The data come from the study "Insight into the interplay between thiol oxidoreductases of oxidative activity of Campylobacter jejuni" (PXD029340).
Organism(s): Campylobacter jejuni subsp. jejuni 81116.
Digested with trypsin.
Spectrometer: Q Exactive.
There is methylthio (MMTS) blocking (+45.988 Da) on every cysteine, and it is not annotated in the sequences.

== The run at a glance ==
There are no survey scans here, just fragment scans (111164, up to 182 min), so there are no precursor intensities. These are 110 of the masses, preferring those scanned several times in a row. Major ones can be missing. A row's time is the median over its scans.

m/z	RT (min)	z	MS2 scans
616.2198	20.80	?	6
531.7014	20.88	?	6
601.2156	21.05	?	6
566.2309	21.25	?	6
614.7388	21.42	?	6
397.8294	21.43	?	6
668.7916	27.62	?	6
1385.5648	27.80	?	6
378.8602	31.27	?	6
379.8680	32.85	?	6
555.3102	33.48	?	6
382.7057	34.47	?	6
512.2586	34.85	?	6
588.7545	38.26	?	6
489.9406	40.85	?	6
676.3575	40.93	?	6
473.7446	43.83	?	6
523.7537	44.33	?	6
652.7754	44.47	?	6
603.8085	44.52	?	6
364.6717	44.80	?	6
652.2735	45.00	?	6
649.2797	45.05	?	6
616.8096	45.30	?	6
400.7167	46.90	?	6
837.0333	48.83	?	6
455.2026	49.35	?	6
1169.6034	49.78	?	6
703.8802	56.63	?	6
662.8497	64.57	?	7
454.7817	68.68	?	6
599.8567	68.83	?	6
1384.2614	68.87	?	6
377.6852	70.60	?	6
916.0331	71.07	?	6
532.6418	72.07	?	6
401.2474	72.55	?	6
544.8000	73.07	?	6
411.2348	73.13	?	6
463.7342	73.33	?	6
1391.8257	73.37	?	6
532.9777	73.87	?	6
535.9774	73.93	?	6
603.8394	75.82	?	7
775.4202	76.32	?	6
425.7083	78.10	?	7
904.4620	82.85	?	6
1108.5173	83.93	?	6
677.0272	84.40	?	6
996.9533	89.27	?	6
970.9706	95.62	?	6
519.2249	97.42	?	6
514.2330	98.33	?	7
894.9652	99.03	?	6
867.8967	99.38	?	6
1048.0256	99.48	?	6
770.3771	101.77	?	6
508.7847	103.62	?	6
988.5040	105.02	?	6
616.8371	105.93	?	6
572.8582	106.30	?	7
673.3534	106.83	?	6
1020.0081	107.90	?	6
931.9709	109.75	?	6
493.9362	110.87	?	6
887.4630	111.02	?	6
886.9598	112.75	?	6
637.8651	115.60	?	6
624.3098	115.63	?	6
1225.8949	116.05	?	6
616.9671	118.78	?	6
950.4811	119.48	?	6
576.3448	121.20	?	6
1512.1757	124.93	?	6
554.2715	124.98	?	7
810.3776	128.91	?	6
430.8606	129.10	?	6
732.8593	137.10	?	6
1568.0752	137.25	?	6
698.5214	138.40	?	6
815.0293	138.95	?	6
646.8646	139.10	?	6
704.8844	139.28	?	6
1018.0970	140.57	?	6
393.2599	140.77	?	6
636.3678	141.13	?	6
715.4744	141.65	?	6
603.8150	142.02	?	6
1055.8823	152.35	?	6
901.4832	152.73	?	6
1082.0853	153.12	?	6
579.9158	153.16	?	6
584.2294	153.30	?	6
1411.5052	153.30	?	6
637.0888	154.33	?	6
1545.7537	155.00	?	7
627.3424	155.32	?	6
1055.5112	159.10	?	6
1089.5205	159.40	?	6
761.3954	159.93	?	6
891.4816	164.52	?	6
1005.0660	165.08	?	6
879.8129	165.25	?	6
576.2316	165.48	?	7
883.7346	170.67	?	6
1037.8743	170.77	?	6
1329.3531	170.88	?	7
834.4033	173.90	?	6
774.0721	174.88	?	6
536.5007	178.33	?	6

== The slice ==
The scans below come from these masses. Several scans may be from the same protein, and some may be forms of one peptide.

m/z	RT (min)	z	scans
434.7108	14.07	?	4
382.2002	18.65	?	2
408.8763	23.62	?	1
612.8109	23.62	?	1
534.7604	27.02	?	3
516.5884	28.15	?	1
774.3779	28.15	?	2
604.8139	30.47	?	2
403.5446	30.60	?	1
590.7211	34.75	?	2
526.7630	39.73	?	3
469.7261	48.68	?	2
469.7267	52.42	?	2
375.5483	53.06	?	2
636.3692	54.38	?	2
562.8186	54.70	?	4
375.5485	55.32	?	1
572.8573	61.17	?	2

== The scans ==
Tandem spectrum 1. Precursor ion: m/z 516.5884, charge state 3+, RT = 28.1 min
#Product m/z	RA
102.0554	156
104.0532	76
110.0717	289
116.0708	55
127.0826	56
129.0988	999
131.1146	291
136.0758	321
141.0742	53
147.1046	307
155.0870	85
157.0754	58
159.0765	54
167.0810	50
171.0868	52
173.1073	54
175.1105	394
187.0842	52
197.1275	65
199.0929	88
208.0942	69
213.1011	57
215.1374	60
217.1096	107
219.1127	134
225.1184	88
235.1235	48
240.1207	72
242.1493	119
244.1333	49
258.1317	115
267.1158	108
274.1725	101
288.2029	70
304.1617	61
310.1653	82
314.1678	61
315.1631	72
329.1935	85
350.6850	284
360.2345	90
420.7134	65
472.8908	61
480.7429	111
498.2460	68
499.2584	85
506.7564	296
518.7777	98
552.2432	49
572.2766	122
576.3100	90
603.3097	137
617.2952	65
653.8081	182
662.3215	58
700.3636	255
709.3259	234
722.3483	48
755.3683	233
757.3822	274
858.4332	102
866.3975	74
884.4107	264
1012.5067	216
Proposed sequence: LQYM(+15.99)KEYSEGKR
Match probability: 90%
From: Cytochrome c (APU83_00890, A0A5T0Z4Y0)
Identified fragments:
* 360.2345 = y_3
* 576.3100 = y_5
* 572.2766 = y_9^2
* 653.8081 = y_10^2
* 242.1493 = b_2
* 552.2432 = b_4
* 722.3483 = y_6-17
* 709.3259 = y_11-17^2
* 102.0554 = imm(E)
* 104.0532 = imm(M)
* 136.0758 = imm(Y)

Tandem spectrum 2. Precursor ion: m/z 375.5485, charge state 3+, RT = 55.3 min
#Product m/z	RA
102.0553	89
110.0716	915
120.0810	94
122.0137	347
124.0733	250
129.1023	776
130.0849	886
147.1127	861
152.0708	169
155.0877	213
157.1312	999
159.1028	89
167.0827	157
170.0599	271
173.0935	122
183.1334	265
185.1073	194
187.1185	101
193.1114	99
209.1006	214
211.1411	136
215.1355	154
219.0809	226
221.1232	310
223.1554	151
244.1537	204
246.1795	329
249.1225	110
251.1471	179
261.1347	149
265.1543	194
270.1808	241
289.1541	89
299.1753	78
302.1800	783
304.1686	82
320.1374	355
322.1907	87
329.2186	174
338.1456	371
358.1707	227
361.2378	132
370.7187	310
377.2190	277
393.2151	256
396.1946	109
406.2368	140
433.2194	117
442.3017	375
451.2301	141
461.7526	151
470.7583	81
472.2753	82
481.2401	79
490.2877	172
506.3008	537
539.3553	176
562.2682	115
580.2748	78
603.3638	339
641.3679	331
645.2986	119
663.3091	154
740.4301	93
Proposed sequence: AIEAHIETLK
Match probability: 99%
From: Cytochrome c (APU83_00890, A0A5T0Z4Y0)
Identified fragments:
* 147.1127 = y_1
* 490.2877 = y_4
* 740.4301 = y_6
* 370.7187 = y_6^2
* 406.2368 = y_7^2
* 470.7583 = y_8^2
* 433.2194 = b_8^2
* 129.1023 = y_1-18
* 130.0849 = y_1-17
* 472.2753 = y_4-18
* 461.7526 = y_8-18^2
* 157.1312 = a_2
* 320.1374 = int(EAH-18)
* 338.1456 = int(EAH)
* 451.2301 = int(IEAH)
* 481.2401 = int(HIET)
* 102.0553 = imm(E)
* 110.0716 = imm(H)

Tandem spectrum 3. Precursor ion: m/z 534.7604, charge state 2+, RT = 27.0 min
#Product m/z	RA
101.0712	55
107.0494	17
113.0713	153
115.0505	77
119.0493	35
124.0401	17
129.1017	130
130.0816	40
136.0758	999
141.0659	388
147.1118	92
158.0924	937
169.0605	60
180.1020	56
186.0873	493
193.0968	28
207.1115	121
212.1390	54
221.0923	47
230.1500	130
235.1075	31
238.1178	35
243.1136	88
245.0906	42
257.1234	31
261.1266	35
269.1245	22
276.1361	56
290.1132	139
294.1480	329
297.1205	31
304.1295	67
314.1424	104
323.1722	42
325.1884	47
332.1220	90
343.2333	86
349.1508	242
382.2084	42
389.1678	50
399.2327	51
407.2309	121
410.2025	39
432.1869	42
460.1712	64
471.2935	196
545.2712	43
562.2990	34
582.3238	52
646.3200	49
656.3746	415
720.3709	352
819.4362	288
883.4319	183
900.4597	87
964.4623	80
Proposed sequence: NAYGQGAIM(+15.99)K
Match probability: 99%
From: Cytochrome c (APU83_00890, A0A5T0Z4Y0)
Identified fragments:
* 147.1118 = y_1
* 294.1480 = y_2
* 407.2309 = y_3
* 720.3709 = y_7
* 883.4319 = y_8
* 186.0873 = b_2
* 349.1508 = b_3
* 129.1017 = y_1-18
* 230.1500 = y_2-64
* 276.1361 = y_2-18
* 343.2333 = y_3-64
* 471.2935 = y_5-64
* 646.3200 = y_6-17
* 656.3746 = y_7-64
* 819.4362 = y_8-64
* 169.0605 = b_2-17
* 332.1220 = b_3-17
* 158.0924 = a_2
* 193.0968 = int(YG-28)
* 207.1115 = int(AY-28)
* 221.0923 = int(YG)
* 235.1075 = int(AY)
* 257.1234 = int(QGA)
* 261.1266 = int(IM(+15.99))
* 101.0712 = imm(Q)
* 136.0758 = imm(Y)

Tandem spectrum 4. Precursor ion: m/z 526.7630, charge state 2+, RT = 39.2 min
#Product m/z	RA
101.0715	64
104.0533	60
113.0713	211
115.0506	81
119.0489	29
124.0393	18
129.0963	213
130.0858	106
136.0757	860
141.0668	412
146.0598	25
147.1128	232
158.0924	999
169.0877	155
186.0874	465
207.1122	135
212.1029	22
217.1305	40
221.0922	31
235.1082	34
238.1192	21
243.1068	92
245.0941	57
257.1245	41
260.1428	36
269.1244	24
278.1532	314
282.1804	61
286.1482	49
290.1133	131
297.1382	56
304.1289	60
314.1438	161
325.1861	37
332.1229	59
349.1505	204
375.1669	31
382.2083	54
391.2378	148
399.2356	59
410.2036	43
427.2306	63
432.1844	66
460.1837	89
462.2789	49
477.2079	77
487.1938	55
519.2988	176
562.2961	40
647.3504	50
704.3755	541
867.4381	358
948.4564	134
Against scan 3, the neutral mass is about 15.99 Da lighter. Recurring here: scan 3's b_2, b_3 and y_1. Moved by the same mass: scan 3's y_2 to 278.1532, y_3 to 391.2378, y_7 to 704.3755, y_8 to 867.4381.
Proposed sequence: NAYGQGAIMK
Match probability: 99%
From: Cytochrome c (APU83_00890, A0A5T0Z4Y0)
Identified fragments:
* 147.1128 = y_1
* 278.1532 = y_2
* 391.2378 = y_3
* 462.2789 = y_4
* 519.2988 = y_5
* 647.3504 = y_6
* 704.3755 = y_7
* 867.4381 = y_8
* 186.0874 = b_2
* 349.1505 = b_3
* 130.0858 = y_1-17
* 260.1428 = y_2-18
* 332.1229 = b_3-17
* 158.0924 = a_2
* 207.1122 = int(AY-28)
* 221.0922 = int(YG)
* 235.1082 = int(AY)
* 243.1068 = int(GQG)
* 257.1245 = int(QGA)
* 314.1438 = int(GQGA)
* 101.0715 = imm(Q)
* 104.0533 = imm(M)
* 136.0757 = imm(Y)

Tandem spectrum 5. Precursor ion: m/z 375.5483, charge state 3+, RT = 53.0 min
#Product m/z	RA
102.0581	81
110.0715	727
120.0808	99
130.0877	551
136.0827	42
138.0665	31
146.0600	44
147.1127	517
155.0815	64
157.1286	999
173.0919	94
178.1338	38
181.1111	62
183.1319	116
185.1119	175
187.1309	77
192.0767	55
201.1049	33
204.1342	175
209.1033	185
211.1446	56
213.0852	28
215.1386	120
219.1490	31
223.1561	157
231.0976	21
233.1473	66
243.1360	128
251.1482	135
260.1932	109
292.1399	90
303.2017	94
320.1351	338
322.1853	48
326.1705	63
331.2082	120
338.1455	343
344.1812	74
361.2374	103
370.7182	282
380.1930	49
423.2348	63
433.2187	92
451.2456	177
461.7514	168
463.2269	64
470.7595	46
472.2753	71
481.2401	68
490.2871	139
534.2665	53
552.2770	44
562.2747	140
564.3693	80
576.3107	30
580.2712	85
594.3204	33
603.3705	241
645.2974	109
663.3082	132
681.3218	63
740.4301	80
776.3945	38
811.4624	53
The same precursor as scan 2, but 2 min earlier. The peaks in common include that scan's b_8^2, y_1, y_4, y_6, y_6^2 and y_8^2.
Proposed sequence: AIEAHIETLK
Match probability: 99%
From: Cytochrome c (APU83_00890, A0A5T0Z4Y0)
Identified fragments:
* 147.1127 = y_1
* 260.1932 = y_2
* 490.2871 = y_4
* 603.3705 = y_5
* 740.4301 = y_6
* 370.7182 = y_6^2
* 811.4624 = y_7
* 470.7595 = y_8^2
* 433.2187 = b_8^2
* 130.0877 = y_1-17
* 472.2753 = y_4-18
* 461.7514 = y_8-18^2
* 320.1351 = int(EAH-18)
* 322.1853 = int(AHI)
* 326.1705 = int(IET-18)
* 338.1455 = int(EAH)
* 344.1812 = int(IET)
* 380.1930 = int(HIE)
* 481.2401 = int(HIET)
* 110.0715 = imm(H)

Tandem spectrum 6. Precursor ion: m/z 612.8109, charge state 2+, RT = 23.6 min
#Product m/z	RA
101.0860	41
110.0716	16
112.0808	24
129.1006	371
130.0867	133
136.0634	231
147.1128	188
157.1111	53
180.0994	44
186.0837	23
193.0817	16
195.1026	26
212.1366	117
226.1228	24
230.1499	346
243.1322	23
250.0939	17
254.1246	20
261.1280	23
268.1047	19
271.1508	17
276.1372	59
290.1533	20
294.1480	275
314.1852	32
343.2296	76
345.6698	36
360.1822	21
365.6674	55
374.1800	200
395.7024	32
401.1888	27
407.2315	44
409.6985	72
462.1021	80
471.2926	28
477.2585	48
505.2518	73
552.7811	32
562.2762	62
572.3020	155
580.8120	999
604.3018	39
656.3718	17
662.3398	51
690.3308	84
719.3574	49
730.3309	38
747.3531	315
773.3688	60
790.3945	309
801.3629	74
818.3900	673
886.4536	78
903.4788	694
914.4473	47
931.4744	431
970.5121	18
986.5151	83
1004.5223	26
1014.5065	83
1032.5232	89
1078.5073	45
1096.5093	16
Compared with scan 3, the neutral mass is about 156.10 Da heavier. The peaks in common include scan 3's y_1, y_2 and y_3. Moved by the same mass: that scan's b_3 to 505.2518 (b_4 here).
Proposed sequence: RNAYGQGAIM(+15.99)K
Match probability: 99%
From: Cytochrome c (APU83_00890, A0A5T0Z4Y0)
Identified fragments:
* 147.1128 = y_1
* 294.1480 = y_2
* 407.2315 = y_3
* 271.1508 = b_2
* 505.2518 = b_4
* 562.2762 = b_5
* 690.3308 = b_6
* 345.6698 = b_6^2
* 747.3531 = b_7
* 374.1800 = b_7^2
* 818.3900 = b_8
* 409.6985 = b_8^2
* 931.4744 = b_9
* 1078.5073 = b_10
* 129.1006 = y_1-18
* 130.0867 = y_1-17
* 230.1499 = y_2-64
* 276.1372 = y_2-18
* 471.2926 = y_5-64
* 656.3718 = y_7-64
* 1004.5223 = y_10-64
* 254.1246 = b_2-17
* 730.3309 = b_7-17
* 365.6674 = b_7-17^2
* 801.3629 = b_8-17
* 401.1888 = b_8-17^2
* 914.4473 = b_9-17
* 1014.5065 = b_10-64
* 477.2585 = a_4
* 662.3398 = a_6
* 719.3574 = a_7
* 790.3945 = a_8
* 903.4788 = a_9
* 580.8120 = precursor-64^2
* 604.3018 = precursor-17^2

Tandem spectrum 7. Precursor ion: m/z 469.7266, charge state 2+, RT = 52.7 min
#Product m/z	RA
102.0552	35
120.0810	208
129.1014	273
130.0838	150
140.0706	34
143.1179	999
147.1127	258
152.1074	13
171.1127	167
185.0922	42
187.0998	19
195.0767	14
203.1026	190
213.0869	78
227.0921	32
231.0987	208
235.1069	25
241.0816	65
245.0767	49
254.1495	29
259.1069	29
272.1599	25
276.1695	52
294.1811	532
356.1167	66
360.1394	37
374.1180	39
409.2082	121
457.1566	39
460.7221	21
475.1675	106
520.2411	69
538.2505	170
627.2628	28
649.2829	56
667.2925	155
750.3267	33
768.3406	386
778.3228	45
Proposed sequence: GLTEEDFK
Match probability: 99%
From: Cytochrome c (APU83_00890, A0A5T0Z4Y0)
Identified fragments:
* 147.1127 = y_1
* 294.1811 = y_2
* 409.2082 = y_3
* 538.2505 = y_4
* 667.2925 = y_5
* 768.3406 = y_6
* 171.1127 = b_2
* 272.1599 = b_3
* 129.1014 = y_1-18
* 130.0838 = y_1-17
* 276.1695 = y_2-18
* 520.2411 = y_4-18
* 649.2829 = y_5-18
* 750.3267 = y_6-18
* 254.1495 = b_3-18
* 627.2628 = b_6-18
* 143.1179 = a_2
* 460.7221 = precursor-18^2
* 203.1026 = int(TE-28)
* 213.0869 = int(TE-18)
* 231.0987 = int(TE)
* 245.0767 = int(ED)
* 360.1394 = int(TEE)
* 374.1180 = int(EED)
* 475.1675 = int(TEED)
* 102.0552 = imm(E)
* 120.0810 = imm(F)

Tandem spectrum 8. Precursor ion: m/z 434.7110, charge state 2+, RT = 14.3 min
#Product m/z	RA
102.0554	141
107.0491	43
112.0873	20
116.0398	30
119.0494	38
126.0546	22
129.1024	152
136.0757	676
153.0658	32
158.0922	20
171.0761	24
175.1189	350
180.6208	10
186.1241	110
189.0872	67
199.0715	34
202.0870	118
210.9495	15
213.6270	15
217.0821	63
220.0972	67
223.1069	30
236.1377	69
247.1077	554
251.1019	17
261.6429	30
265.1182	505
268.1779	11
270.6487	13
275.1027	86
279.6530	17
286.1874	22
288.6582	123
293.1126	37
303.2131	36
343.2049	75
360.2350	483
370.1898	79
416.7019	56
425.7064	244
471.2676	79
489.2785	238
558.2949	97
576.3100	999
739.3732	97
Proposed sequence: EYSEGKR
Match probability: 99%
From: Cytochrome c (APU83_00890, A0A5T0Z4Y0)
Identified fragments:
* 175.1189 = y_1
* 303.2131 = y_2
* 360.2350 = y_3
* 489.2785 = y_4
* 576.3100 = y_5
* 288.6582 = y_5^2
* 739.3732 = y_6
* 370.1898 = y_6^2
* 293.1126 = b_2
* 158.0922 = y_1-17
* 286.1874 = y_2-17
* 343.2049 = y_3-17
* 471.2676 = y_4-18
* 236.1377 = y_4-18^2
* 558.2949 = y_5-18
* 279.6530 = y_5-18^2
* 275.1027 = b_2-18
* 102.0554 = a_1
* 265.1182 = a_2
* 425.7064 = precursor-18^2
* 186.1241 = int(GK)
* 189.0872 = int(SE-28)
* 199.0715 = int(SE-18)
* 217.0821 = int(SE)
* 223.1069 = int(YS-28)
* 251.1019 = int(YS)
* 112.0873 = imm(R-17)
* 136.0757 = imm(Y)

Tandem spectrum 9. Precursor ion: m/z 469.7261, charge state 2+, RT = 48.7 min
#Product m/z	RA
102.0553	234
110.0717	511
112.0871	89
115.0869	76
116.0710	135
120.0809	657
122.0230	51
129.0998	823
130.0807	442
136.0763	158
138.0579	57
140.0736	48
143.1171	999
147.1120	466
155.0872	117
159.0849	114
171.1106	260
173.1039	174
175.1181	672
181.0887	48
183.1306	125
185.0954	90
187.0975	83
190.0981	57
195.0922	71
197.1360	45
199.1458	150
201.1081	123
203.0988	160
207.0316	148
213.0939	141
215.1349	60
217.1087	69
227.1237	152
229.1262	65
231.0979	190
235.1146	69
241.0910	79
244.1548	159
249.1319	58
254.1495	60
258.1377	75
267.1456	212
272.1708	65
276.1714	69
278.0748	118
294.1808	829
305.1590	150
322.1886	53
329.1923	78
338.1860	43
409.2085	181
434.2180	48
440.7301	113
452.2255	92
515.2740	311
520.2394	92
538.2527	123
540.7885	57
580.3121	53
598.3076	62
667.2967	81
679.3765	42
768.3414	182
Same precursor as scan 7, but 4 min earlier. The peaks in common include that scan's b_2, y_1, y_2, y_3, y_4, y_5 and y_6.
Proposed sequence: GLTEEDFK
Match probability: 99%
From: Cytochrome c (APU83_00890, A0A5T0Z4Y0)
Identified fragments:
* 147.1120 = y_1
* 294.1808 = y_2
* 409.2085 = y_3
* 538.2527 = y_4
* 667.2967 = y_5
* 768.3414 = y_6
* 171.1106 = b_2
* 276.1714 = y_2-18
* 520.2394 = y_4-18
* 254.1495 = b_3-18
* 143.1171 = a_2
* 102.0553 = imm(E)
* 120.0809 = imm(F)

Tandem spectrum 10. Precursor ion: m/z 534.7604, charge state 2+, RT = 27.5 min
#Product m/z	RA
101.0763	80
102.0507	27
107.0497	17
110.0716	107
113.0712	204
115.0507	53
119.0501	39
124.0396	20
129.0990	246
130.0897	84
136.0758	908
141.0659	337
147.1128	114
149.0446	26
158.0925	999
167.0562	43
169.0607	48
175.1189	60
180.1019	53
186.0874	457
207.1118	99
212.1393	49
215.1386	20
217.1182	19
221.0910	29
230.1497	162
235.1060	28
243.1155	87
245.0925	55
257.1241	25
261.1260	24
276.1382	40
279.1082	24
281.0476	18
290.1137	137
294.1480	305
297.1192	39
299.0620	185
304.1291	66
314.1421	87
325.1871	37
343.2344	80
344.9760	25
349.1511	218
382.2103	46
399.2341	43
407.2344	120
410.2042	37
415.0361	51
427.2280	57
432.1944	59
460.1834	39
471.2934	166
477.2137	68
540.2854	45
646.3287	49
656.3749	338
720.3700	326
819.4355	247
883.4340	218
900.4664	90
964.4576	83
The same precursor as scan 3. Recurring here: scan 3's b_2, b_3, y_1, y_2, y_3, y_7 and y_8.
Proposed sequence: NAYGQGAIM(+15.99)K
Match probability: 99%
From: Cytochrome c (APU83_00890, A0A5T0Z4Y0)
Identified fragments:
* 147.1128 = y_1
* 294.1480 = y_2
* 407.2344 = y_3
* 720.3700 = y_7
* 883.4340 = y_8
* 186.0874 = b_2
* 349.1511 = b_3
* 230.1497 = y_2-64
* 276.1382 = y_2-18
* 343.2344 = y_3-64
* 471.2934 = y_5-64
* 646.3287 = y_6-17
* 656.3749 = y_7-64
* 819.4355 = y_8-64
* 169.0607 = b_2-17
* 158.0925 = a_2
* 207.1118 = int(AY-28)
* 221.0910 = int(YG)
* 235.1060 = int(AY)
* 257.1241 = int(QGA)
* 261.1260 = int(IM(+15.99))
* 136.0758 = imm(Y)

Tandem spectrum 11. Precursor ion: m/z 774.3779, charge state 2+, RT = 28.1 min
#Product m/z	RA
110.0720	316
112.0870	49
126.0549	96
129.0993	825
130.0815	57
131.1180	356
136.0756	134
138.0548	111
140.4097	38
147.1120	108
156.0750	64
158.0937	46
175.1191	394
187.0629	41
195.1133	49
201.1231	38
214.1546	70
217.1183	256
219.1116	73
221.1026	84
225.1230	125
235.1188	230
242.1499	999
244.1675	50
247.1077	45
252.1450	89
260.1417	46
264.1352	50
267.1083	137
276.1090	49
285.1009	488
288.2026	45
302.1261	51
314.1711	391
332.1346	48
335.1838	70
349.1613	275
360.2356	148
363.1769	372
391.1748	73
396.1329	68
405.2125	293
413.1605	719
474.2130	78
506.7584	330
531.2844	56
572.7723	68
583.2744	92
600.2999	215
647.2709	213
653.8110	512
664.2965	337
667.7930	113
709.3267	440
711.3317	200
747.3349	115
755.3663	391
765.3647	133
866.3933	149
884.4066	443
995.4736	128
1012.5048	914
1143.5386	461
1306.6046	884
Same neutral mass as scan 1, in a different charge state and at about the same time. Shared peaks include that scan's b_2, y_3 and y_10^2.
Proposed sequence: LQYM(+15.99)KEYSEGKR
Match probability: 90%
From: Cytochrome c (APU83_00890, A0A5T0Z4Y0)
Identified fragments:
* 175.1191 = y_1
* 360.2356 = y_3
* 1143.5386 = y_9
* 1306.6046 = y_10
* 653.8110 = y_10^2
* 242.1499 = b_2
* 405.2125 = b_3
* 158.0937 = y_1-17
* 709.3267 = y_11-17^2
* 225.1230 = b_2-17
* 214.1546 = a_2
* 112.0870 = imm(R-17)
* 136.0756 = imm(Y)

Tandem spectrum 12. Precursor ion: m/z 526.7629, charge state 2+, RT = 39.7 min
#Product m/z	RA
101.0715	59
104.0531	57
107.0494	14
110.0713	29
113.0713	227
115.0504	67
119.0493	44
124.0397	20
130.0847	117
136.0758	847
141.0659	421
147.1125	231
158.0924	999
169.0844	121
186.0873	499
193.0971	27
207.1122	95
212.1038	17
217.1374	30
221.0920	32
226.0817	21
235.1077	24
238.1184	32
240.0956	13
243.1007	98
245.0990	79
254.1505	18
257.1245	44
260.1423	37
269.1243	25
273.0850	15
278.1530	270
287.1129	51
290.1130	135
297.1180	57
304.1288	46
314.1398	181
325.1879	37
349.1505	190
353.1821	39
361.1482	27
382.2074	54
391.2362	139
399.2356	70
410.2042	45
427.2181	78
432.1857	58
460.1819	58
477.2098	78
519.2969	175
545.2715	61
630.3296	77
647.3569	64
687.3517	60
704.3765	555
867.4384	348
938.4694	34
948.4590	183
Same precursor as scan 4. The peaks in common include scan 4's b_3, y_1, y_2, y_3, y_5, y_6, y_7 and y_8.
Proposed sequence: NAYGQGAIMK
Match probability: 99%
From: Cytochrome c (APU83_00890, A0A5T0Z4Y0)
Identified fragments:
* 147.1125 = y_1
* 278.1530 = y_2
* 391.2362 = y_3
* 519.2969 = y_5
* 647.3569 = y_6
* 704.3765 = y_7
* 867.4384 = y_8
* 938.4694 = y_9
* 186.0873 = b_2
* 349.1505 = b_3
* 130.0847 = y_1-17
* 260.1423 = y_2-18
* 630.3296 = y_6-17
* 687.3517 = y_7-17
* 158.0924 = a_2
* 193.0971 = int(YG-28)
* 207.1122 = int(AY-28)
* 221.0920 = int(YG)
* 235.1077 = int(AY)
* 257.1245 = int(QGA)
* 101.0715 = imm(Q)
* 104.0531 = imm(M)
* 136.0758 = imm(Y)

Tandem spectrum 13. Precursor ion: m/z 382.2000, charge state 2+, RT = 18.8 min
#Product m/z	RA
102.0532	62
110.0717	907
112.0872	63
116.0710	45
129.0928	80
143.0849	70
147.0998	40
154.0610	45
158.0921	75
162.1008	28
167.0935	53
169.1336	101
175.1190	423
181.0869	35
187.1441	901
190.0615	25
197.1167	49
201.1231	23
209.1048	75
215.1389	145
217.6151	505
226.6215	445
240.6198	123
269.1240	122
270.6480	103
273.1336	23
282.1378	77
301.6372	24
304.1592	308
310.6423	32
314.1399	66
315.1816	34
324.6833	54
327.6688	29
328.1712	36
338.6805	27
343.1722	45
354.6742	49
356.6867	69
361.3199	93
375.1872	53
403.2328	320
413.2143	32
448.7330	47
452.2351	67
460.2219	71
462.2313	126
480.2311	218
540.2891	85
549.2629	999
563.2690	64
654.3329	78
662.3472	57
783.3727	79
Proposed sequence: TLSSAER
Match probability: 80%
Next best: TISSAER 20%
From: Cytochrome c (APU83_00890, A0A5T0Z4Y0)
Identified fragments, taking the likeliest candidate:
* 175.1190 = y_1
* 304.1592 = y_2
* 462.2313 = y_4
* 549.2629 = y_5
* 662.3472 = y_6
* 215.1389 = b_2
* 158.0921 = y_1-17
* 187.1441 = a_2
* 112.0872 = imm(R-17)

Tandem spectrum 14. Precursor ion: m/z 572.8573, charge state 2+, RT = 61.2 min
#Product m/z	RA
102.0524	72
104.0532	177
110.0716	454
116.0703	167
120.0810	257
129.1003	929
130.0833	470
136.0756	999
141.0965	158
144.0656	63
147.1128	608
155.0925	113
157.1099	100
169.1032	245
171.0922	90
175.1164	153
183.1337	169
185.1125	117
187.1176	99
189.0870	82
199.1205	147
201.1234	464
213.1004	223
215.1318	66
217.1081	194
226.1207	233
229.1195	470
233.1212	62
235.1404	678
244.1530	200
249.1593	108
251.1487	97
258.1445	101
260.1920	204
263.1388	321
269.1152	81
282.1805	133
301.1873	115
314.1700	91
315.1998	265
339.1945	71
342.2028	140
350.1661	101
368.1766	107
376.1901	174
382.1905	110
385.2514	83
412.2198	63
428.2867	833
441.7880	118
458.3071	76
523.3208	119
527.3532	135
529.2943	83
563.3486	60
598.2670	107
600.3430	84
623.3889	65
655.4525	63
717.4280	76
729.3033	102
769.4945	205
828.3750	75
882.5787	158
Proposed sequence: VYLNKVPALK
Match probability: 99%
From: Cytochrome c (APU83_00890, A0A5T0Z4Y0)
Identified fragments:
* 147.1128 = y_1
* 260.1920 = y_2
* 428.2867 = y_4
* 527.3532 = y_5
* 655.4525 = y_6
* 769.4945 = y_7
* 385.2514 = y_7^2
* 882.5787 = y_8
* 441.7880 = y_8^2
* 523.3208 = y_9^2
* 263.1388 = b_2
* 717.4280 = b_6
* 600.3430 = b_5-18
* 235.1404 = a_2
* 282.1805 = int(PAL)
* 136.0756 = imm(Y)
Apparently also in the isolation window: DTMLHMVPAK [z=2] - y_3 315.1998, b_5 598.2670, b_6 729.3033, b_7 828.3750

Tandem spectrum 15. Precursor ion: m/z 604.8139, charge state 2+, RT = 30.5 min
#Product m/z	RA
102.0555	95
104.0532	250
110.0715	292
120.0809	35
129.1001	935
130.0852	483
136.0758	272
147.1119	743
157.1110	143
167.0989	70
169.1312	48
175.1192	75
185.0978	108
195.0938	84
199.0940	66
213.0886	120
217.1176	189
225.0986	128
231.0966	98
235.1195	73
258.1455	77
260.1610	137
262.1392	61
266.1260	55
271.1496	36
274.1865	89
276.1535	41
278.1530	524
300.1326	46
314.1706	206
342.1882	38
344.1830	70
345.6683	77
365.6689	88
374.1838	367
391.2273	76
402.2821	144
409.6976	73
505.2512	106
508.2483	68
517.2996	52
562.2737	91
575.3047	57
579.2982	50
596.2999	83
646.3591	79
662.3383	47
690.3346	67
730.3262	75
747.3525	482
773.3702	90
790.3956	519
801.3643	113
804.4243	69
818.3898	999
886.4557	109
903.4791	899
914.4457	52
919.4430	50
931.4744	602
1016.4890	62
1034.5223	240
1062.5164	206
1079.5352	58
Compared with scan 6, this peptide measures about 15.99 Da lighter. Shared peaks include that scan's b_6, b_6^2, b_7, b_7^2, b_8, b_8^2, b_9 and y_1. Shifted by that mass: scan 6's b_10 to 1062.5164, y_2 to 278.1530.
Proposed sequence: RNAYGQGAIMK
Match probability: 99%
From: Cytochrome c (APU83_00890, A0A5T0Z4Y0)
Identified fragments:
* 147.1119 = y_1
* 278.1530 = y_2
* 271.1496 = b_2
* 342.1882 = b_3
* 505.2512 = b_4
* 562.2737 = b_5
* 690.3346 = b_6
* 345.6683 = b_6^2
* 747.3525 = b_7
* 374.1838 = b_7^2
* 818.3898 = b_8
* 409.6976 = b_8^2
* 931.4744 = b_9
* 1062.5164 = b_10
* 130.0852 = y_1-17
* 344.1830 = y_7-17^2
* 730.3262 = b_7-17
* 365.6689 = b_7-17^2
* 801.3643 = b_8-17
* 914.4457 = b_9-17
* 662.3383 = a_6
* 790.3956 = a_8
* 903.4791 = a_9
* 1034.5223 = a_10
* 596.2999 = precursor-17^2
* 104.0532 = imm(M)
* 136.0758 = imm(Y)

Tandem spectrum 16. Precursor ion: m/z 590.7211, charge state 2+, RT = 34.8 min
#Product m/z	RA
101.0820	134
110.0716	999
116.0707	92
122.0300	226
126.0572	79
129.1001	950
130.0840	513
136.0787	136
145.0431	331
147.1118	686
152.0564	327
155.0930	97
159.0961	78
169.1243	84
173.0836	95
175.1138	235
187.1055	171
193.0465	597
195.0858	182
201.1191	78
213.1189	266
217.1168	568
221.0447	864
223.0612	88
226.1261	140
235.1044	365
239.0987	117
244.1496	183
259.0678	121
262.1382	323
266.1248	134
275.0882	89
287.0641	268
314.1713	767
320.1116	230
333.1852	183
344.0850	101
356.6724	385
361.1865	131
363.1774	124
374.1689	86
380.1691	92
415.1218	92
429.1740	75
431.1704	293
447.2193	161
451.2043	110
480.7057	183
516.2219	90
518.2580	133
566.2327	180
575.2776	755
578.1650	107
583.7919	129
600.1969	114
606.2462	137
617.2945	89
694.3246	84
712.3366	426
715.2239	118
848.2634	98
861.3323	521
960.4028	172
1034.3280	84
Proposed sequence: CAVCHGANADK
Match probability: 99%
From: Cytochrome c (APU83_00890, A0A5T0Z4Y0)
Identified fragments:
* 147.1118 = y_1
* 262.1382 = y_2
* 447.2193 = y_4
* 518.2580 = y_5
* 575.2776 = y_6
* 712.3366 = y_7
* 356.6724 = y_7^2
* 861.3323 = y_8
* 431.1704 = y_8^2
* 960.4028 = y_9
* 480.7057 = y_9^2
* 516.2219 = y_10^2
* 221.0447 = b_2
* 320.1116 = b_3
* 848.2634 = b_8
* 1034.3280 = b_10
* 130.0840 = y_1-17
* 694.3246 = y_7-18
* 193.0465 = a_2
* 195.0858 = int(HG)
* 259.0678 = int(CH-28)
* 266.1248 = int(HGA)
* 287.0641 = int(CH)
* 344.0850 = int(CHG)
* 380.1691 = int(HGAN)
* 415.1218 = int(CHGA)
* 110.0716 = imm(H)

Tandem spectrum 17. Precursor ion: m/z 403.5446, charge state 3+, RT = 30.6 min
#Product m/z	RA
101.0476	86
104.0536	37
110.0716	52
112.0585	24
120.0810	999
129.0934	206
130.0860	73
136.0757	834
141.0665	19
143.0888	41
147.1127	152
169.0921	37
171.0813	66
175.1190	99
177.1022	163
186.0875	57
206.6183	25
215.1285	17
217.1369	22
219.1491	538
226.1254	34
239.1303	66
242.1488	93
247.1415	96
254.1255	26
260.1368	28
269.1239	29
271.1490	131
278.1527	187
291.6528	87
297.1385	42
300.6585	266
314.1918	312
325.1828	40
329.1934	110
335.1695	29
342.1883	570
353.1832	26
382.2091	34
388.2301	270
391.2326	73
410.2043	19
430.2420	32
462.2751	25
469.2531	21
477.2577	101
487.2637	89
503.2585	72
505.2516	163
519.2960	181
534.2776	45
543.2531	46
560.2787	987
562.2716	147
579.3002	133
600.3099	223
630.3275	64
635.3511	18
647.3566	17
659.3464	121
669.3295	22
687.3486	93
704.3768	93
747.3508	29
The same neutral mass as scan 15, at another charge and at about the same time. The peaks in common include scan 15's b_2, b_3, b_4, b_5, b_7, y_1 and y_2.
Proposed sequence: RNAYGQGAIMK
Match probability: 99%
From: Cytochrome c (APU83_00890, A0A5T0Z4Y0)
Identified fragments:
* 147.1127 = y_1
* 278.1527 = y_2
* 391.2326 = y_3
* 462.2751 = y_4
* 519.2960 = y_5
* 647.3566 = y_6
* 704.3768 = y_7
* 271.1490 = b_2
* 342.1883 = b_3
* 505.2516 = b_4
* 562.2716 = b_5
* 747.3508 = b_7
* 130.0860 = y_1-17
* 630.3275 = y_6-17
* 687.3486 = y_7-17
* 254.1255 = b_2-17
* 314.1918 = a_3
* 477.2577 = a_4
* 534.2776 = a_5
* 242.1488 = int(GAI)
* 104.0536 = imm(M)
* 136.0757 = imm(Y)

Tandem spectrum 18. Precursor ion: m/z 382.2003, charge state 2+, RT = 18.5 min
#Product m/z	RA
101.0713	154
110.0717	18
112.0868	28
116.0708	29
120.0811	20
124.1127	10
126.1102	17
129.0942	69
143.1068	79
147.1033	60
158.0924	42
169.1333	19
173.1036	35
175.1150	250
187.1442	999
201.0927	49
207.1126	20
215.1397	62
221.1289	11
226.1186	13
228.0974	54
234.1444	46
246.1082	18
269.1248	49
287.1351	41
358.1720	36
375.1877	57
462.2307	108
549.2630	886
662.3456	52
Proposed sequence: TLSSAER
Match probability: 70%
Next best: TISSAER 15%
From: Cytochrome c (APU83_00890, A0A5T0Z4Y0)
Identified fragments, taking the likeliest candidate:
* 462.2307 = y_4
* 549.2630 = y_5
* 662.3456 = y_6
* 215.1397 = b_2
* 158.0924 = y_1-17
* 287.1351 = y_2-17
* 358.1720 = y_3-17
* 187.1442 = a_2
* 228.0974 = int(SSA-18)
* 246.1082 = int(SSA)
* 112.0868 = imm(R-17)

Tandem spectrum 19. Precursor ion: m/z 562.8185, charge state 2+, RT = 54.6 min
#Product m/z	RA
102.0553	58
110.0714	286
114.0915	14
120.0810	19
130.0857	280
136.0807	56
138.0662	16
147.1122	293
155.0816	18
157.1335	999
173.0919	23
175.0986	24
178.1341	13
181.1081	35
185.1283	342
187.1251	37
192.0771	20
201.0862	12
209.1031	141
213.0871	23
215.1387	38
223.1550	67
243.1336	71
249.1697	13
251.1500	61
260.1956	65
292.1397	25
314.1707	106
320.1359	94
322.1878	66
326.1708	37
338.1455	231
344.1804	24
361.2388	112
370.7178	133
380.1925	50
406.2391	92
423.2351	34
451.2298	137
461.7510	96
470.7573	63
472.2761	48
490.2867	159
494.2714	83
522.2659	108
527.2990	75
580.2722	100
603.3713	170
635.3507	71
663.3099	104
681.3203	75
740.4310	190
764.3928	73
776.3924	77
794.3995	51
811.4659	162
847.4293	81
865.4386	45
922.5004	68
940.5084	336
Same neutral mass as scan 5, in a different charge state, but 2 min later. The peaks in common include that scan's y_1, y_2, y_4, y_5, y_6, y_6^2, y_7 and y_8^2.
Proposed sequence: AIEAHIETLK
Match probability: 99%
From: Cytochrome c (APU83_00890, A0A5T0Z4Y0)
Identified fragments:
* 147.1122 = y_1
* 260.1956 = y_2
* 490.2867 = y_4
* 603.3713 = y_5
* 740.4310 = y_6
* 370.7178 = y_6^2
* 811.4659 = y_7
* 406.2391 = y_7^2
* 940.5084 = y_8
* 470.7573 = y_8^2
* 527.2990 = y_9^2
* 185.1283 = b_2
* 314.1707 = b_3
* 522.2659 = b_5
* 635.3507 = b_6
* 764.3928 = b_7
* 865.4386 = b_8
* 130.0857 = y_1-17
* 472.2761 = y_4-18
* 922.5004 = y_8-18
* 461.7510 = y_8-18^2
* 847.4293 = b_8-18
* 157.1335 = a_2
* 494.2714 = a_5
* 173.0919 = int(EA-28)
* 181.1081 = int(AH-28)
* 201.0862 = int(EA)
* 209.1031 = int(AH)
* 215.1387 = int(TL)
* 223.1550 = int(HI-28)
* 243.1336 = int(IE)
* 251.1500 = int(HI)
* 320.1359 = int(EAH-18)
* 322.1878 = int(AHI)
* 326.1708 = int(IET-18)
* 338.1455 = int(EAH)
* 344.1804 = int(IET)
* 380.1925 = int(HIE)
* 451.2298 = int(IEAH)
* 102.0553 = imm(E)
* 110.0714 = imm(H)

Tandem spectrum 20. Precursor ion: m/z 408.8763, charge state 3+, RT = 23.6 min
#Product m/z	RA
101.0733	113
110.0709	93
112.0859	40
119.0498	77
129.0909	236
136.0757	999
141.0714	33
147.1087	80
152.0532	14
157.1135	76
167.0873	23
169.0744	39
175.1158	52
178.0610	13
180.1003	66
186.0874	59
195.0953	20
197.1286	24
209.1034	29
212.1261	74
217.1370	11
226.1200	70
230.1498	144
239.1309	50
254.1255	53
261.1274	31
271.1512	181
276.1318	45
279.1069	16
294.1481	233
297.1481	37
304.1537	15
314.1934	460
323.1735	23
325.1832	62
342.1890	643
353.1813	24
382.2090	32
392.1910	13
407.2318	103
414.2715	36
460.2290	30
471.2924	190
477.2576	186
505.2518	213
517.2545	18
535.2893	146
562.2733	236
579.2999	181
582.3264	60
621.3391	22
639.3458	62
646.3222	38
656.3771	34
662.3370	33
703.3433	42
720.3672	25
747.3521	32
The same neutral mass as scan 6, in a different charge state and at about the same time. Shared peaks include that scan's b_2, b_4, b_5, b_7, y_2 and y_3.
Proposed sequence: RNAYGQGAIM(+15.99)K
Match probability: 99%
From: Cytochrome c (APU83_00890, A0A5T0Z4Y0)
Identified fragments:
* 294.1481 = y_2
* 407.2318 = y_3
* 535.2893 = y_5
* 720.3672 = y_7
* 271.1512 = b_2
* 342.1890 = b_3
* 505.2518 = b_4
* 562.2733 = b_5
* 747.3521 = b_7
* 230.1498 = y_2-64
* 414.2715 = y_4-64
* 471.2924 = y_5-64
* 646.3222 = y_6-17
* 656.3771 = y_7-64
* 703.3433 = y_7-17
* 254.1255 = b_2-17
* 314.1934 = a_3
* 477.2576 = a_4
* 186.0874 = int(NA)
* 261.1274 = int(IM(+15.99))
* 112.0859 = imm(R-17)
* 136.0757 = imm(Y)

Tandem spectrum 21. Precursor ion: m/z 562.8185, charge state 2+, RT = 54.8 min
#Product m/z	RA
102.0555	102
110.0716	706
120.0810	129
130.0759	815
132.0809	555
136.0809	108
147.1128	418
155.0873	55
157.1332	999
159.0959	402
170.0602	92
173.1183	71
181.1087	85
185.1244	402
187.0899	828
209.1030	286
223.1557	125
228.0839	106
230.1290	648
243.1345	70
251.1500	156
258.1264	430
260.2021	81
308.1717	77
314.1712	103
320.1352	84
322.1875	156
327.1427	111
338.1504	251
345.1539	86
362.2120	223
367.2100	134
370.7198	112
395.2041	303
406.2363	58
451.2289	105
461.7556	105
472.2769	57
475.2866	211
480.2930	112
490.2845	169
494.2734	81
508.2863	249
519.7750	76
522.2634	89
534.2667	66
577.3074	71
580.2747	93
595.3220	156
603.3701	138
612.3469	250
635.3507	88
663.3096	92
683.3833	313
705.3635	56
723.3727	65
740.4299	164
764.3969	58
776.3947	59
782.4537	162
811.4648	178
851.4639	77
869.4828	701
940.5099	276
The same precursor as scan 19 and at about the same time. Shared peaks include scan 19's y_1, y_4, y_5, y_6, y_6^2, y_7, y_7^2 and y_8.
Proposed sequence: AIEAHIETLK
Match probability: 99%
From: Cytochrome c (APU83_00890, A0A5T0Z4Y0)
Identified fragments:
* 147.1128 = y_1
* 490.2845 = y_4
* 603.3701 = y_5
* 740.4299 = y_6
* 370.7198 = y_6^2
* 811.4648 = y_7
* 406.2363 = y_7^2
* 940.5099 = y_8
* 314.1712 = b_3
* 522.2634 = b_5
* 635.3507 = b_6
* 764.3969 = b_7
* 472.2769 = y_4-18
* 461.7556 = y_8-18^2
* 157.1332 = a_2
* 494.2734 = a_5
* 322.1875 = int(AHI)
* 451.2289 = int(IEAH)
* 102.0555 = imm(E)
* 110.0716 = imm(H)

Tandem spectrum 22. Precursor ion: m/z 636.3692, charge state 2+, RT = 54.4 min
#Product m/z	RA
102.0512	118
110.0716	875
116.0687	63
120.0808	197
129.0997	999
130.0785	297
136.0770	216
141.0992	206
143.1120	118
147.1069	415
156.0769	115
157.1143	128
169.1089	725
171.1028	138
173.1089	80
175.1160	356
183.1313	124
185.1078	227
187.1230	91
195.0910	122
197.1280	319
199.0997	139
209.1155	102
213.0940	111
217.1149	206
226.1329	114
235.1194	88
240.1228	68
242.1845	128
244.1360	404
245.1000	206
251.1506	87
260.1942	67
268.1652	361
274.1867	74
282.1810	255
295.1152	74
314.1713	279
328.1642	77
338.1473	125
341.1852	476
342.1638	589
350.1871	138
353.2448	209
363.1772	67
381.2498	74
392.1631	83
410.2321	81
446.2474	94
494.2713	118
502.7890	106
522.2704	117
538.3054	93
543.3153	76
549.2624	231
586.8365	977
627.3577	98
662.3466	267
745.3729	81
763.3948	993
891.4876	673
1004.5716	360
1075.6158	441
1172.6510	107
Proposed sequence: VPALKTLSSAER
Match probability: 80%
Next best: VPALKTISSAER 20%
From: Cytochrome c (APU83_00890, A0A5T0Z4Y0)
Identified fragments, taking the likeliest candidate:
* 175.1160 = y_1
* 549.2624 = y_5
* 662.3466 = y_6
* 763.3948 = y_7
* 891.4876 = y_8
* 446.2474 = y_8^2
* 1004.5716 = y_9
* 502.7890 = y_9^2
* 1075.6158 = y_10
* 538.3054 = y_10^2
* 1172.6510 = y_11
* 586.8365 = y_11^2
* 197.1280 = b_2
* 268.1652 = b_3
* 381.2498 = b_4
* 494.2713 = y_9-17^2
* 627.3577 = precursor-18^2
* 282.1810 = int(PAL)

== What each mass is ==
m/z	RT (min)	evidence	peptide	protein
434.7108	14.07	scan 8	EYSEGKR	Cytochrome c (A0A5T0Z4Y0)
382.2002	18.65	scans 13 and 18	TLSSAER (I or L uncertain)	Cytochrome c (A0A5T0Z4Y0)
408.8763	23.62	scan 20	RNAYGQGAIM(+15.99)K	Cytochrome c (A0A5T0Z4Y0)
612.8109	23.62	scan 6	RNAYGQGAIM(+15.99)K	Cytochrome c (A0A5T0Z4Y0)
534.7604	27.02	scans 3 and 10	NAYGQGAIM(+15.99)K	Cytochrome c (A0A5T0Z4Y0)
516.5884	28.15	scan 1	LQYM(+15.99)KEYSEGKR	Cytochrome c (A0A5T0Z4Y0)
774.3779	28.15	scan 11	LQYM(+15.99)KEYSEGKR	Cytochrome c (A0A5T0Z4Y0)
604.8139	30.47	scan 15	RNAYGQGAIMK	Cytochrome c (A0A5T0Z4Y0)
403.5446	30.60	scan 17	RNAYGQGAIMK	Cytochrome c (A0A5T0Z4Y0)
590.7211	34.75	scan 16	CAVCHGANADK	Cytochrome c (A0A5T0Z4Y0)
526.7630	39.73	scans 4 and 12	NAYGQGAIMK	Cytochrome c (A0A5T0Z4Y0)
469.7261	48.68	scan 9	GLTEEDFK	Cytochrome c (A0A5T0Z4Y0)
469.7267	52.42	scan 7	GLTEEDFK	Cytochrome c (A0A5T0Z4Y0)
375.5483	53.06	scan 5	AIEAHIETLK	Cytochrome c (A0A5T0Z4Y0)
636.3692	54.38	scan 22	VPALKTLSSAER (I or L uncertain)	Cytochrome c (A0A5T0Z4Y0)
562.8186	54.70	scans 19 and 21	AIEAHIETLK	Cytochrome c (A0A5T0Z4Y0)
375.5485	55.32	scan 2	AIEAHIETLK	Cytochrome c (A0A5T0Z4Y0)
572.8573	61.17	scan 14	VYLNKVPALK	Cytochrome c (A0A5T0Z4Y0)

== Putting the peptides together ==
- Scans 1, 2, 3, 4, 5, 6, 7, 8, 9, 10, 11, 12, 13, 14, 15, 16, 17, 18, 19, 20, 21 and 22: 10 peptides of Cytochrome c (APU83_00890, A0A5T0Z4Y0). These scans cover residues 29-78 and 83-100 of its 100 residues.